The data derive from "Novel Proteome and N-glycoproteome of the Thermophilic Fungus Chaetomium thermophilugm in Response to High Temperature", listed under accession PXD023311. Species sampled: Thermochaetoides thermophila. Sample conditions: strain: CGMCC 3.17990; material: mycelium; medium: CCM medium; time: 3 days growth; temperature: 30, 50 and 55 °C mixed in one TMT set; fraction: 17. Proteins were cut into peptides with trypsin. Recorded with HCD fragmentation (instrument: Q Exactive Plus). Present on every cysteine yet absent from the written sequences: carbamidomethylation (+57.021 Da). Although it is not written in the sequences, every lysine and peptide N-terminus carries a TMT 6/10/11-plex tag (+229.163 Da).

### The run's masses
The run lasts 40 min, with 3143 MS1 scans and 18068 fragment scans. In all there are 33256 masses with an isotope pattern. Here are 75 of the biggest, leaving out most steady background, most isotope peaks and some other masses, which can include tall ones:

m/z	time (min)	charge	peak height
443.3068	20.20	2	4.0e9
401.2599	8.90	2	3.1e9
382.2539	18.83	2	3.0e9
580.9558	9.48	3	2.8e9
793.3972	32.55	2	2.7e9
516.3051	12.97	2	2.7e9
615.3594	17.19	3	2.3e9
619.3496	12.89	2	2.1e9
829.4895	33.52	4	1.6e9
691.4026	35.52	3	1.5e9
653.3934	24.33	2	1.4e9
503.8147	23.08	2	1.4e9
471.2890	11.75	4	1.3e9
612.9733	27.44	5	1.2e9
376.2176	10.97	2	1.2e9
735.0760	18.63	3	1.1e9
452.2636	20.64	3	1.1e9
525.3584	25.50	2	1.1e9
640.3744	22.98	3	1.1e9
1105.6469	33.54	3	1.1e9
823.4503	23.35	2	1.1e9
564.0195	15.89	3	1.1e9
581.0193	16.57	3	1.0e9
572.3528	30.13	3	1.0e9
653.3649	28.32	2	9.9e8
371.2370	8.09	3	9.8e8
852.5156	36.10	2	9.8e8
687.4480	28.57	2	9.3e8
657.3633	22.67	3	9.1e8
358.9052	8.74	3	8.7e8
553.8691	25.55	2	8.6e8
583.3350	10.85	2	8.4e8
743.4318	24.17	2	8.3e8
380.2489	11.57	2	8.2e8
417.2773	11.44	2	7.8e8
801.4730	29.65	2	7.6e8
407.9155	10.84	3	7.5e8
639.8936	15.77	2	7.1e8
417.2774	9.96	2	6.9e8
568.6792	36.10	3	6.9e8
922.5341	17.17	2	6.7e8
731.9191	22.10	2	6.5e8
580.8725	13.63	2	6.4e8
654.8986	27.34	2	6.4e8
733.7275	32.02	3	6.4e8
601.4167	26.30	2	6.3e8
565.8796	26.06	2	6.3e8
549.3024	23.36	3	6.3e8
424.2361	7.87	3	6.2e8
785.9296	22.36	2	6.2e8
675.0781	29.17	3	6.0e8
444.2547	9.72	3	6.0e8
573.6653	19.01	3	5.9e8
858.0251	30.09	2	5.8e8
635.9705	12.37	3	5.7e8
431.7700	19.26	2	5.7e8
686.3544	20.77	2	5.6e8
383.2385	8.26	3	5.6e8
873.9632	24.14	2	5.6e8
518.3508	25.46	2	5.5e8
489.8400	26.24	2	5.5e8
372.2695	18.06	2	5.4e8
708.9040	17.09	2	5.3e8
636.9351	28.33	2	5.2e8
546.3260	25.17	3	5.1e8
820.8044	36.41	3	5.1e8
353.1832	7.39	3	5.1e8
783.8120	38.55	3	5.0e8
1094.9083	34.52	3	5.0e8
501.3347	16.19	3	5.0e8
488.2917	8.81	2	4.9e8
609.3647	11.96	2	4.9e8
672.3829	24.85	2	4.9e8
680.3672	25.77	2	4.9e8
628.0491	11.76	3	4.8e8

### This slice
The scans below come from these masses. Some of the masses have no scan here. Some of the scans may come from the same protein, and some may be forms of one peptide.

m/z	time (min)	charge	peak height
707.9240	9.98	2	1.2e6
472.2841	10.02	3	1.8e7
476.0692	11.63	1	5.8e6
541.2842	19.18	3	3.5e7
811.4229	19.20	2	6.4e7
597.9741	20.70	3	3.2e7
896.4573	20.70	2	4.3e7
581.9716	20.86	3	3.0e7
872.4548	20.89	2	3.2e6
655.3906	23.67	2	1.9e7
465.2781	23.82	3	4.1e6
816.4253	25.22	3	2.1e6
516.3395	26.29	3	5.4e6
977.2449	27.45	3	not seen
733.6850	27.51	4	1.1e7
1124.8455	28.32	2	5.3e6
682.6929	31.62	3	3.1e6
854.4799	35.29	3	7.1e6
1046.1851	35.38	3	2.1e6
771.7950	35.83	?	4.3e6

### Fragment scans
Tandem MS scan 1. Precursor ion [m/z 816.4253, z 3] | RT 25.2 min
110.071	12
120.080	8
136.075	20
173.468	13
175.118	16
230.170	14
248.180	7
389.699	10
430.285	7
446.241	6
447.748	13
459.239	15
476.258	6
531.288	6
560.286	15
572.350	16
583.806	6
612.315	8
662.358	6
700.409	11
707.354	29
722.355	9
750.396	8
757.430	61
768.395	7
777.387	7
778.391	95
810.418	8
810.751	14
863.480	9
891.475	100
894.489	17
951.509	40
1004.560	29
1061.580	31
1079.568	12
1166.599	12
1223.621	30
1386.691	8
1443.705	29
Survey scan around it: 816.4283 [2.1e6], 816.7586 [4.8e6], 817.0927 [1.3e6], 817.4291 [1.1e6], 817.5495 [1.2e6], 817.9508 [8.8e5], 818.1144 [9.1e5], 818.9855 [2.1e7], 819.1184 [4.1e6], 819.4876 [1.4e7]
Assigned peaks: 175.12 y1 | 572.35 y5 | 700.41 y6 | 757.43 y7 | 894.49 y8 | 447.75 y8++ | 951.51 y9 | 476.26 y9++ | 1079.57 y10 | 1166.60 y11 | 583.81 y11++ | 1223.62 y12 | 612.32 y12++ | 1386.69 y13 | 1443.71 y14 | 722.36 y14++ | 459.24 b2 | 560.29 b3 | 707.35 b4 | 778.39 b5 | 891.48 b6 | 1004.56 b7 | 1061.58 b8 | 750.40 a5 | 863.48 a6 | 810.42 parent-H2O+++ | 810.75 parent-NH3+++ | 110.07 imm H | 120.08 imm F | 136.08 imm Y | 230.17 whole tag
Sequence: NDTFALIGYGSQGHGQGLNLR
ID confidence: confident, 99%
From: Ketol-acid reductoisomerase, mitochondrial (CTHT_0051680, G0SDG3, Chaetomium thermophilum)

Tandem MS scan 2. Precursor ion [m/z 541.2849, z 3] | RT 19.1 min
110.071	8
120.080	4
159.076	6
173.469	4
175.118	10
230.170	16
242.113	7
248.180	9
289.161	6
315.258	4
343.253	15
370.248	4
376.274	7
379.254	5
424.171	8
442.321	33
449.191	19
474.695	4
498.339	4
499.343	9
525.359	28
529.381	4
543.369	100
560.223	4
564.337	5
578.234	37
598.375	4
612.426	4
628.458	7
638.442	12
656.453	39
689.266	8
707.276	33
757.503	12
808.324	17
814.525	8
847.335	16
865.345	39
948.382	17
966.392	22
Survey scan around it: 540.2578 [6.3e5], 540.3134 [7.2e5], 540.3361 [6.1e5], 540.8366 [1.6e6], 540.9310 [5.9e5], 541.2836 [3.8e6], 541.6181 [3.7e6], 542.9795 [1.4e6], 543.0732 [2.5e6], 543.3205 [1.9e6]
Assigned peaks: 175.12 y1 | 289.16 y2 | 449.19 y3 | 578.23 y4 | 707.28 y5 | 808.32 y6 | 865.35 y7 | 966.39 y8 | 343.25 b1 | 442.32 b2 | 543.37 b3 | 656.45 b4 | 757.50 b5 | 814.53 b6 | 560.22 y4-H2O | 689.27 y5-H2O | 847.34 y7-H2O | 424.17 y7-H2O++ | 948.38 y8-H2O | 474.70 y8-H2O++ | 525.36 b3-H2O | 638.44 b4-H2O | 315.26 a1 | 628.46 a4 | 159.08 internal-TG | 230.17 whole tag
Sequence: LVTITGTEECNR
ID confidence: confident, 99%
From: Putative pab1-binding protein (CTHT_0061050, G0SF74, Chaetomium thermophilum)

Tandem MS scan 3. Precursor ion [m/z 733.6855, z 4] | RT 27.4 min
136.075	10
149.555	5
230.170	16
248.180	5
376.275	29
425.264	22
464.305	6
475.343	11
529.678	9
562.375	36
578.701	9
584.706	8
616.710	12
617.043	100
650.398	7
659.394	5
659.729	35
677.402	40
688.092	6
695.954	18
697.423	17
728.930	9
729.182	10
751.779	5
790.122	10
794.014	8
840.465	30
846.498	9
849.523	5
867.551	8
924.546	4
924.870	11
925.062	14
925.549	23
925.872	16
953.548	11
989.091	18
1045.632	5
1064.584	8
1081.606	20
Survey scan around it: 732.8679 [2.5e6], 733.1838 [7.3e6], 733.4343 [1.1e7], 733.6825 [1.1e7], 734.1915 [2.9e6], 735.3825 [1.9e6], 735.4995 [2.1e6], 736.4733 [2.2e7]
Assigned peaks: 376.28 y1 | 475.34 y2 | 562.38 y3 | 677.40 y4 | 840.47 y5 | 953.55 y6 | 1081.61 y7 | 849.52 b3 | 425.26 b3++ | 695.95 b6++ | 464.31 b6+++ | 794.01 b8++ | 529.68 b8+++ | 867.55 b9++ | 578.70 b9+++ | 925.06 b10++ | 617.04 b10+++ | 989.09 b11++ | 659.73 b11+++ | 1045.63 b12++ | 697.42 b12+++ | 751.78 b13+++ | 790.12 b14+++ | 659.39 y4-H2O | 1064.58 y7-NH3 | 728.93 parent-NH3++++ | 136.08 imm Y | 230.17 whole tag | 729.18 parent-NH3++++ M+1
Sequence: FKDALKPVFN[Deamidated]QLYDSVK isolated at M+2
ID confidence: fairly confident, 90%
From: Ketol-acid reductoisomerase, mitochondrial (CTHT_0051680, G0SDG3, Chaetomium thermophilum)

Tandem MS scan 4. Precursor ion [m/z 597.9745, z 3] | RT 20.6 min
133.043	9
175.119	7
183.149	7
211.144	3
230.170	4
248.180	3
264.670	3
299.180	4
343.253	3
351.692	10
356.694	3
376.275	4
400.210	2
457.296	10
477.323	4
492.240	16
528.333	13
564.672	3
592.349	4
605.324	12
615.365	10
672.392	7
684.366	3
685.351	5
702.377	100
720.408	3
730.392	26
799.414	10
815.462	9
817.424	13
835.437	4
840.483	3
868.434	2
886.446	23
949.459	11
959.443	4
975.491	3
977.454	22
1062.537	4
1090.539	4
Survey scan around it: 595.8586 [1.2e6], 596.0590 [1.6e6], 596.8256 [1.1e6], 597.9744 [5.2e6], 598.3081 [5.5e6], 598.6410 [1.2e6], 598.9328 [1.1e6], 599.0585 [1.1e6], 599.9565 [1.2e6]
Assigned peaks: 175.12 y1 | 492.24 y4 | 605.32 y5 | 702.38 y6 | 351.69 y6++ | 815.46 y7 | 975.49 y8 | 343.25 b1 | 457.30 b2 | 528.33 b3 | 615.37 b4 | 730.39 b5 | 817.42 b6 | 977.45 b7 | 1090.54 b8 | 684.37 y6-H2O | 685.35 y6-NH3 | 799.41 b6-H2O | 959.44 b7-H2O | 949.46 a7 | 1062.54 a8 | 183.15 internal-LP-CO | 211.14 internal-LP | 133.04 imm C(cam) | 230.17 whole tag
Sequence: LNASDSCLPLSTER
ID confidence: confident, 99%
From: Putative pab1-binding protein (CTHT_0061050, G0SF74, Chaetomium thermophilum)

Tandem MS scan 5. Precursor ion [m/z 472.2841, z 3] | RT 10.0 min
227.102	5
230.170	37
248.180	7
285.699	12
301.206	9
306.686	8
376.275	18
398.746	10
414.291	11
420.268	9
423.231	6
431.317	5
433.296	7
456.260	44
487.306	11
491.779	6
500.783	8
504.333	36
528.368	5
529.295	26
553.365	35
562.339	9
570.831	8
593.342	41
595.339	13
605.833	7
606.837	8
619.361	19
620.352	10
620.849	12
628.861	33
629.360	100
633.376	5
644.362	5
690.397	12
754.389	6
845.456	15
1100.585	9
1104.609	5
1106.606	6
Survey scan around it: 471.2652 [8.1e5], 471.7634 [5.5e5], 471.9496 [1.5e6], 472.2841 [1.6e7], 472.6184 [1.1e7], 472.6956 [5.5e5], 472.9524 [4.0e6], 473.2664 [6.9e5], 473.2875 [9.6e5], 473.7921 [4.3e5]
Assigned peaks: 376.28 y1 | 504.33 y2 | 619.36 y3 | 845.46 y5 | 423.23 y5++ | 301.21 b1 | 414.29 b2 | 285.70 b3++ | 398.75 b5++ | 456.26 b6++ | 487.31 y2-NH3 | 553.37 b3-NH3 | 230.17 whole tag
Sequence: ALRPEN[Deamidated]QK
ID confidence: confident, 99%
From: Ketol-acid reductoisomerase, mitochondrial (CTHT_0051680, G0SDG3, Chaetomium thermophilum)

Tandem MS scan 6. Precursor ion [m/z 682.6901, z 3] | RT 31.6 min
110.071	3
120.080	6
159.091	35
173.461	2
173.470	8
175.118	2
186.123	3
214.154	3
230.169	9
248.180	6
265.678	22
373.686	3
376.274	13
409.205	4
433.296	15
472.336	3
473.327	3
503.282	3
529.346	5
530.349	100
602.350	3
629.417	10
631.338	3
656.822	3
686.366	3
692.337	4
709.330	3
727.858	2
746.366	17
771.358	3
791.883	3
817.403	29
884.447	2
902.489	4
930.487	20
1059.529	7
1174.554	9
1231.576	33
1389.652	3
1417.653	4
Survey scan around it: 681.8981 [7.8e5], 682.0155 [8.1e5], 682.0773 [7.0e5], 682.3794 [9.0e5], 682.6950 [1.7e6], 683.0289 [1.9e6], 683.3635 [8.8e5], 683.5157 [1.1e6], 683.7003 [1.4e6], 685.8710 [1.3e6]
Assigned peaks: 376.27 y1 | 433.30 y2 | 530.35 y3 | 265.68 y3++ | 629.42 y4 | 503.28 b2 | 631.34 b3 | 746.37 b4 | 817.40 b5 | 930.49 b6 | 1059.53 b7 | 1174.55 b8 | 1231.58 b9 | 1417.65 b10 | 902.49 a6 | 1389.65 a10 | 159.09 imm W | 230.17 whole tag
Sequence: SWQDAIQ[Deamidated]DGWVPGK
ID confidence: confident, 99%
From: Ketol-acid reductoisomerase, mitochondrial (CTHT_0051680, G0SDG3, Chaetomium thermophilum)

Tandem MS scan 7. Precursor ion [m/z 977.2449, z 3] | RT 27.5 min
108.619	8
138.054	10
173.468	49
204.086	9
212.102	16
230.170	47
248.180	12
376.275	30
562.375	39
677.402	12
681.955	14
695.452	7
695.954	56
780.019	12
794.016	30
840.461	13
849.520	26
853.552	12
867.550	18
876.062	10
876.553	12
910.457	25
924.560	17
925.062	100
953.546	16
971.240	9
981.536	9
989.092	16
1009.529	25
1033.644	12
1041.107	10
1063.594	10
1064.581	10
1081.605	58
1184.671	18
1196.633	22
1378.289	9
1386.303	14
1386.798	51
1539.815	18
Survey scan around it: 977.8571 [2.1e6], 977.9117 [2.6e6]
Assigned peaks: 376.28 y1 | 562.38 y3 | 677.40 y4 | 840.46 y5 | 953.55 y6 | 1081.61 y7 | 1196.63 y8 | 1539.82 y11 | 1041.11 y14++ | 849.52 b3 | 1033.64 b5 | 695.95 b6++ | 794.02 b8++ | 867.55 b9++ | 925.06 b10++ | 989.09 b11++ | 1184.67 b14++ | 1063.59 y7-H2O | 1064.58 y7-NH3 | 971.24 parent-H2O+++ | 230.17 whole tag
Sequence: FKDALKPVFN[Deamidated]QLYDSVK
ID confidence: confident, 98%
From: Ketol-acid reductoisomerase, mitochondrial (CTHT_0051680, G0SDG3, Chaetomium thermophilum)

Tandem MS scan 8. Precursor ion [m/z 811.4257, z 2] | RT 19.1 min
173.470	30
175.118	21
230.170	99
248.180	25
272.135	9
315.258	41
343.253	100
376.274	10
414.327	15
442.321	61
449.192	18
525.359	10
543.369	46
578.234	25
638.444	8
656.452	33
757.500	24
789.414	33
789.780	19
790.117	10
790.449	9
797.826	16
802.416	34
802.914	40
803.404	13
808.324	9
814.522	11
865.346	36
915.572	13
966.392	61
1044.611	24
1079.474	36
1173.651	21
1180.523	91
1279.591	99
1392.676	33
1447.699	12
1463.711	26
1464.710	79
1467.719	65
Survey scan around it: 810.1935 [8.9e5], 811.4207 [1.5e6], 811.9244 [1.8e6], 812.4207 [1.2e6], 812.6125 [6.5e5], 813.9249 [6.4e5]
The same neutral mass as scan 2, in a different charge state and at about the same time. Recurring here: scan 2's b5, b6, y1, y3, y4, y6, y7 and y8.
Assigned peaks: 175.12 y1 | 449.19 y3 | 578.23 y4 | 808.32 y6 | 865.35 y7 | 966.39 y8 | 1079.47 y9 | 1180.52 y10 | 1279.59 y11 | 343.25 b1 | 442.32 b2 | 543.37 b3 | 656.45 b4 | 757.50 b5 | 814.52 b6 | 915.57 b7 | 1044.61 b8 | 1173.65 b9 | 272.14 y2-NH3 | 525.36 b3-H2O | 638.44 b4-H2O | 315.26 a1 | 414.33 a2 | 802.42 parent-H2O++ | 802.91 parent-NH3++ | 230.17 whole tag
Sequence: LVTITGTEECNR
ID confidence: confident, 99%
From: Putative pab1-binding protein (CTHT_0061050, G0SF74, Chaetomium thermophilum)

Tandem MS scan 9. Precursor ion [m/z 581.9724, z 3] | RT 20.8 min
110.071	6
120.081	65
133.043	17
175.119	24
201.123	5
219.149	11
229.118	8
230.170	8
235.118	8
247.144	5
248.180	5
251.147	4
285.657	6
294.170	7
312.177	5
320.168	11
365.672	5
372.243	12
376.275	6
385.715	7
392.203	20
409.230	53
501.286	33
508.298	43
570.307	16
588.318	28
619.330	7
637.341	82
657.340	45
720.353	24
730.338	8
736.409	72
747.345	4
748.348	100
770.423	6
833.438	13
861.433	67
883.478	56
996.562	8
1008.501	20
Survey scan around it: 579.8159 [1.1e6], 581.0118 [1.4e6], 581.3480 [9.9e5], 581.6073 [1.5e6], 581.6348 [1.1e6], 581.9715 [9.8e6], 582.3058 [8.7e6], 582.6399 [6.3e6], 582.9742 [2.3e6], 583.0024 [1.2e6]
Assigned peaks: 175.12 y1 | 312.18 y2 | 409.23 y3 | 508.30 y4 | 637.34 y5 | 736.41 y6 | 883.48 y7 | 996.56 y8 | 372.24 b2 | 501.29 b3 | 588.32 b4 | 748.35 b5 | 861.43 b6 | 1008.50 b7 | 392.20 y3-NH3 | 619.33 y5-H2O | 570.31 b4-H2O | 730.34 b5-H2O | 720.35 a5 | 833.44 a6 | 201.12 internal-VE-CO | 219.15 internal-FV-CO | 229.12 internal-VE | 235.12 internal-PH | 247.14 internal-FV | 110.07 imm H | 120.08 imm F | 133.04 imm C(cam) | 230.17 whole tag
Sequence: AAESCLFVEVPHR
ID confidence: confident, 99%
From: Eukaryotic translation initiation factor 3 subunit F (CTHT_0051990, G0SDJ3, Chaetomium thermophilum)

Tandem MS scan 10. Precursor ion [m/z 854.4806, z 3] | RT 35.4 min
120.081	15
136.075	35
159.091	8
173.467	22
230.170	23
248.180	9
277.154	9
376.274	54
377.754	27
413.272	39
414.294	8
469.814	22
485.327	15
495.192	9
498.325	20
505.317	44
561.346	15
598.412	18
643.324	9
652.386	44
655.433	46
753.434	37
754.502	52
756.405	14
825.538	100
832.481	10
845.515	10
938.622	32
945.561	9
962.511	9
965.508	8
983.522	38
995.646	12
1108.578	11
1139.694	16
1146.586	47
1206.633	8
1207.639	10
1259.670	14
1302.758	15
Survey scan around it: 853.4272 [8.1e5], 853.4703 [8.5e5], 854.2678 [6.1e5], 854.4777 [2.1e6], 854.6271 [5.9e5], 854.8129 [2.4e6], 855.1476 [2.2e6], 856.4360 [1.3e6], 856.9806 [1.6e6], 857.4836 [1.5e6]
Assigned peaks: 376.27 y1 | 505.32 y2 | 652.39 y3 | 753.43 y4 | 983.52 y6 | 1146.59 y7 | 1259.67 y8 | 414.29 b2 | 485.33 b3 | 598.41 b4 | 655.43 b5 | 754.50 b6 | 825.54 b7 | 938.62 b8 | 995.65 b9 | 1139.69 b11 | 1302.76 b12 | 965.51 y6-H2O | 277.15 internal-YL | 120.08 imm F | 136.08 imm Y | 230.17 whole tag
Sequence: AIAIGVAIGSGYLYETTFEK
ID confidence: confident, 99%
From: Ketol-acid reductoisomerase, mitochondrial (CTHT_0051680, G0SDG3, Chaetomium thermophilum)

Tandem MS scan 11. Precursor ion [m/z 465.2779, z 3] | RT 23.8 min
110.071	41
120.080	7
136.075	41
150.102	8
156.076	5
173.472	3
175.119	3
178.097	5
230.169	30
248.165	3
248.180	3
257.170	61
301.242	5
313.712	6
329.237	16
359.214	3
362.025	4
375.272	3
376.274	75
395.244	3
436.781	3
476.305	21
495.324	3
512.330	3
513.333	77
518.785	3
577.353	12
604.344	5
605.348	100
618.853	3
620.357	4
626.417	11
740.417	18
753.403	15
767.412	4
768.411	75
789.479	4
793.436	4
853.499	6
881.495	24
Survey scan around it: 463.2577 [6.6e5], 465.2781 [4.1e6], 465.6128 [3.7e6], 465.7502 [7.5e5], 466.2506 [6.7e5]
Assigned peaks: 376.27 y1 | 513.33 y2 | 257.17 y2++ | 626.42 y3 | 313.71 y3++ | 789.48 y4 | 395.24 y4++ | 329.24 b1 | 476.31 b2 | 605.35 b3 | 768.41 b4 | 881.50 b5 | 495.32 y2-H2O | 301.24 a1 | 577.35 a3 | 740.42 a4 | 853.50 a5 | 110.07 imm H | 120.08 imm F | 136.08 imm Y | 230.17 whole tag
Sequence: VFEYLHK
ID confidence: confident, 99%
From: DNA primase large subunit (CTHT_0068380, G0SH20, Chaetomium thermophilum)

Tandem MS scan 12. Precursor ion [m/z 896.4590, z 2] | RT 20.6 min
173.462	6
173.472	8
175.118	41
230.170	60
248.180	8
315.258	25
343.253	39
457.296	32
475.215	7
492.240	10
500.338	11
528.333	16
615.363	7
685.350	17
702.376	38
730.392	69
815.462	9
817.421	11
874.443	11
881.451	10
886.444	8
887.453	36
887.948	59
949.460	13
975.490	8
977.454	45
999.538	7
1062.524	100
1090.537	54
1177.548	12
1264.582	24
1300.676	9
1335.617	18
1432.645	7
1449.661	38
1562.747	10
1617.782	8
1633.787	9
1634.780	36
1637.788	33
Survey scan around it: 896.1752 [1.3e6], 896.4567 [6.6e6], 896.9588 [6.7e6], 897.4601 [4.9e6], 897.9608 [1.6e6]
Same neutral mass as scan 4, in a different charge state and at about the same time. Recurring here: that scan's b6, b7, b8, y1, y4, y6, y7 and y8.
Assigned peaks: 175.12 y1 | 492.24 y4 | 702.38 y6 | 815.46 y7 | 975.49 y8 | 1062.52 y9 | 1177.55 y10 | 1264.58 y11 | 1335.62 y12 | 1449.66 y13 | 343.25 b1 | 457.30 b2 | 528.33 b3 | 615.36 b4 | 730.39 b5 | 817.42 b6 | 977.45 b7 | 1090.54 b8 | 1300.68 b10 | 1617.78 b13 | 475.22 y4-NH3 | 685.35 y6-NH3 | 1432.65 y13-NH3 | 315.26 a1 | 500.34 a3 | 949.46 a7 | 887.45 parent-H2O++ | 887.95 parent-NH3++ | 230.17 whole tag
Sequence: LNASDSCLPLSTER
ID confidence: confident, 99%
From: Putative pab1-binding protein (CTHT_0061050, G0SF74, Chaetomium thermophilum)

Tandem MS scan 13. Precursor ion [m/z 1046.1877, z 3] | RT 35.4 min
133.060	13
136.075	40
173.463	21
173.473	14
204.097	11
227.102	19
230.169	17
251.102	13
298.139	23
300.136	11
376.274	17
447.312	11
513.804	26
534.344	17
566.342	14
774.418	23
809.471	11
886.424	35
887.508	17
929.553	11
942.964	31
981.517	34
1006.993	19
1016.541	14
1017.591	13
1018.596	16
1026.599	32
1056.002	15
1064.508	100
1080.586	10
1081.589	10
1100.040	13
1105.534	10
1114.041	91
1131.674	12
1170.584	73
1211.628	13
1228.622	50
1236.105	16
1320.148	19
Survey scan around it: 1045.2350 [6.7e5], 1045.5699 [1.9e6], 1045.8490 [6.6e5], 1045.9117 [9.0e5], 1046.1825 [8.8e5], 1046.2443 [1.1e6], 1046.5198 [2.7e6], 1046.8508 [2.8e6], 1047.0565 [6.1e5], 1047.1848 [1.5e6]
Assigned peaks: 133.06 y1 | 204.10 y2 | 774.42 b5 | 887.51 b6 | 1016.54 b7 | 886.42 b13++ | 942.96 b14++ | 1006.99 b15++ | 1064.51 b16++ | 1114.04 b17++ | 1170.58 b18++ | 1236.11 b19++ | 1056.00 b16-NH3++ | 1105.53 b17-NH3++ | 1320.15 b21-H2O++ | 251.10 internal-SY | 136.08 imm Y | 230.17 whole tag
Sequence: VSETQIEQDFNNHIQDVLMVSYLAN
ID confidence: confident, 99%
From: Eukaryotic translation initiation factor 3 subunit F (CTHT_0051990, G0SDJ3, Chaetomium thermophilum)

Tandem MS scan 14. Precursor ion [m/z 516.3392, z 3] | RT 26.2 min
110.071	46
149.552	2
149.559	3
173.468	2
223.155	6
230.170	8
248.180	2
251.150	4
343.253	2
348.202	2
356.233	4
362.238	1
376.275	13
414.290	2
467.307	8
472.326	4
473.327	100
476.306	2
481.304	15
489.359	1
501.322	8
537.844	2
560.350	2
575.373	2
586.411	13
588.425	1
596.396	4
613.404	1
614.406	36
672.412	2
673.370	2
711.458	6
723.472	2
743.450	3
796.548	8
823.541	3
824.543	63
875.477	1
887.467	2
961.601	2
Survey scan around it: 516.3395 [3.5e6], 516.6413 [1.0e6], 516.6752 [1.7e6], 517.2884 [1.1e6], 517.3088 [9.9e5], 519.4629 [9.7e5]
Assigned peaks: 376.28 y1 | 473.33 y2 | 586.41 y3 | 723.47 y4 | 362.24 y4++ | 467.31 y6++ | 343.25 b1 | 414.29 b2 | 501.32 b3 | 614.41 b4 | 711.46 b5 | 824.54 b6 | 961.60 b7 | 481.30 b7++ | 537.84 b8++ | 596.40 b4-H2O | 796.55 a6 | 223.16 internal-LH-CO | 251.15 internal-LH | 348.20 internal-PLH | 110.07 imm H | 230.17 whole tag
Sequence: LASLPLHIPK
ID confidence: confident, 99%
From: 5-aminolevulinate synthase, mitochondrial (CTHT_0024010, G0S542, Chaetomium thermophilum)

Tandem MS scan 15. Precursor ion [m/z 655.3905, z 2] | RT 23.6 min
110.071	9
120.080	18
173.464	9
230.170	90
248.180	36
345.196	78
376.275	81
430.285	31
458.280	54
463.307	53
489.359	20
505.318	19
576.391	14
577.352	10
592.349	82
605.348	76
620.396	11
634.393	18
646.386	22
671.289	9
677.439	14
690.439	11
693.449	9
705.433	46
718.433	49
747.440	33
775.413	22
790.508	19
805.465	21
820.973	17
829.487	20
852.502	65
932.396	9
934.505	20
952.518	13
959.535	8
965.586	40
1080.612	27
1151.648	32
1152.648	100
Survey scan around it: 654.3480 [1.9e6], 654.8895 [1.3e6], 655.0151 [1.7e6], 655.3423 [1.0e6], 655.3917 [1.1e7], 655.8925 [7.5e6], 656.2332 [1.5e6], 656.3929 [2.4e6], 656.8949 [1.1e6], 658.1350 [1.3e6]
Assigned peaks: 376.28 y1 | 505.32 y2 | 592.35 y3 | 705.43 y4 | 852.50 y5 | 965.59 y6 | 345.20 b1 | 458.28 b2 | 605.35 b3 | 718.43 b4 | 805.47 b5 | 934.51 b6 | 430.29 a2 | 577.35 a3 | 690.44 a4 | 646.39 parent-H2O++ | 120.08 imm F | 230.17 whole tag
Sequence: DIFISEK
ID confidence: confident, 99%
From: UDP-glucose-glycoprotein glucosyltransferase-like protein (CTHT_0048990, G0SB58, Chaetomium thermophilum)

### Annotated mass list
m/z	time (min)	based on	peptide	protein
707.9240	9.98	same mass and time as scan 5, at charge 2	ALRPEN[Deamidated]QK	Ketol-acid reductoisomerase, mitochondrial (G0SDG3)
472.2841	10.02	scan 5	ALRPEN[Deamidated]QK	Ketol-acid reductoisomerase, mitochondrial (G0SDG3)
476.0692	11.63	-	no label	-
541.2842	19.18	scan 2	LVTITGTEECNR	Putative pab1-binding protein (G0SF74)
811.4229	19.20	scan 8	LVTITGTEECNR	Putative pab1-binding protein (G0SF74)
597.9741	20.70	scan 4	LNASDSCLPLSTER	Putative pab1-binding protein (G0SF74)
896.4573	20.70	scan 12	LNASDSCLPLSTER	Putative pab1-binding protein (G0SF74)
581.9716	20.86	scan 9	AAESCLFVEVPHR	Eukaryotic translation initiation factor 3 subunit F (G0SDJ3)
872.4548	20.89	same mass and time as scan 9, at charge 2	AAESCLFVEVPHR	Eukaryotic translation initiation factor 3 subunit F (G0SDJ3)
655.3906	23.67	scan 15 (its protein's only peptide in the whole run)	DIFISEK	UDP-glucose-glycoprotein glucosyltransferase-like protein (G0SB58) (rests on one peptide)
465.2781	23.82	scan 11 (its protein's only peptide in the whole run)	VFEYLHK	DNA primase large subunit (G0SH20) (rests on one peptide)
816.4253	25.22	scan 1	NDTFALIGYGSQGHGQGLNLR	Ketol-acid reductoisomerase, mitochondrial (G0SDG3)
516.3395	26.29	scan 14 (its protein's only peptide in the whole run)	LASLPLHIPK	5-aminolevulinate synthase, mitochondrial (G0S542) (rests on one peptide)
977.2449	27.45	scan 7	FKDALKPVFN[Deamidated]QLYDSVK	Ketol-acid reductoisomerase, mitochondrial (G0SDG3)
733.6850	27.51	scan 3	FKDALKPVFN[Deamidated]QLYDSVK isolated at M+2	Ketol-acid reductoisomerase, mitochondrial (G0SDG3)
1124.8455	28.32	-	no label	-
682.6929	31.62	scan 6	SWQDAIQ[Deamidated]DGWVPGK	Ketol-acid reductoisomerase, mitochondrial (G0SDG3)
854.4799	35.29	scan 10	AIAIGVAIGSGYLYETTFEK	Ketol-acid reductoisomerase, mitochondrial (G0SDG3)
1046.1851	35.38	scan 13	VSETQIEQDFNNHIQDVLMVSYLAN	Eukaryotic translation initiation factor 3 subunit F (G0SDJ3)
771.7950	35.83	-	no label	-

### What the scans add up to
- Scans 1, 3, 5, 6, 7 and 10: 5 peptides of Ketol-acid reductoisomerase, mitochondrial (CTHT_0051680, G0SDG3, Chaetomium thermophilum). These scans cover residues 86-106, 122-135, 240-259, 340-356 and 398-405 of its 405 residues.
- Scans 2, 4, 8 and 12: 2 peptides of Putative pab1-binding protein (CTHT_0061050, G0SF74, Chaetomium thermophilum). These scans cover residues 241-254 and 456-467 of its 484 residues.
- Scans 9 and 13: 2 peptides of Eukaryotic translation initiation factor 3 subunit F (CTHT_0051990, G0SDJ3, Chaetomium thermophilum). These scans cover residues 176-188 and 268-292 of its 384 residues.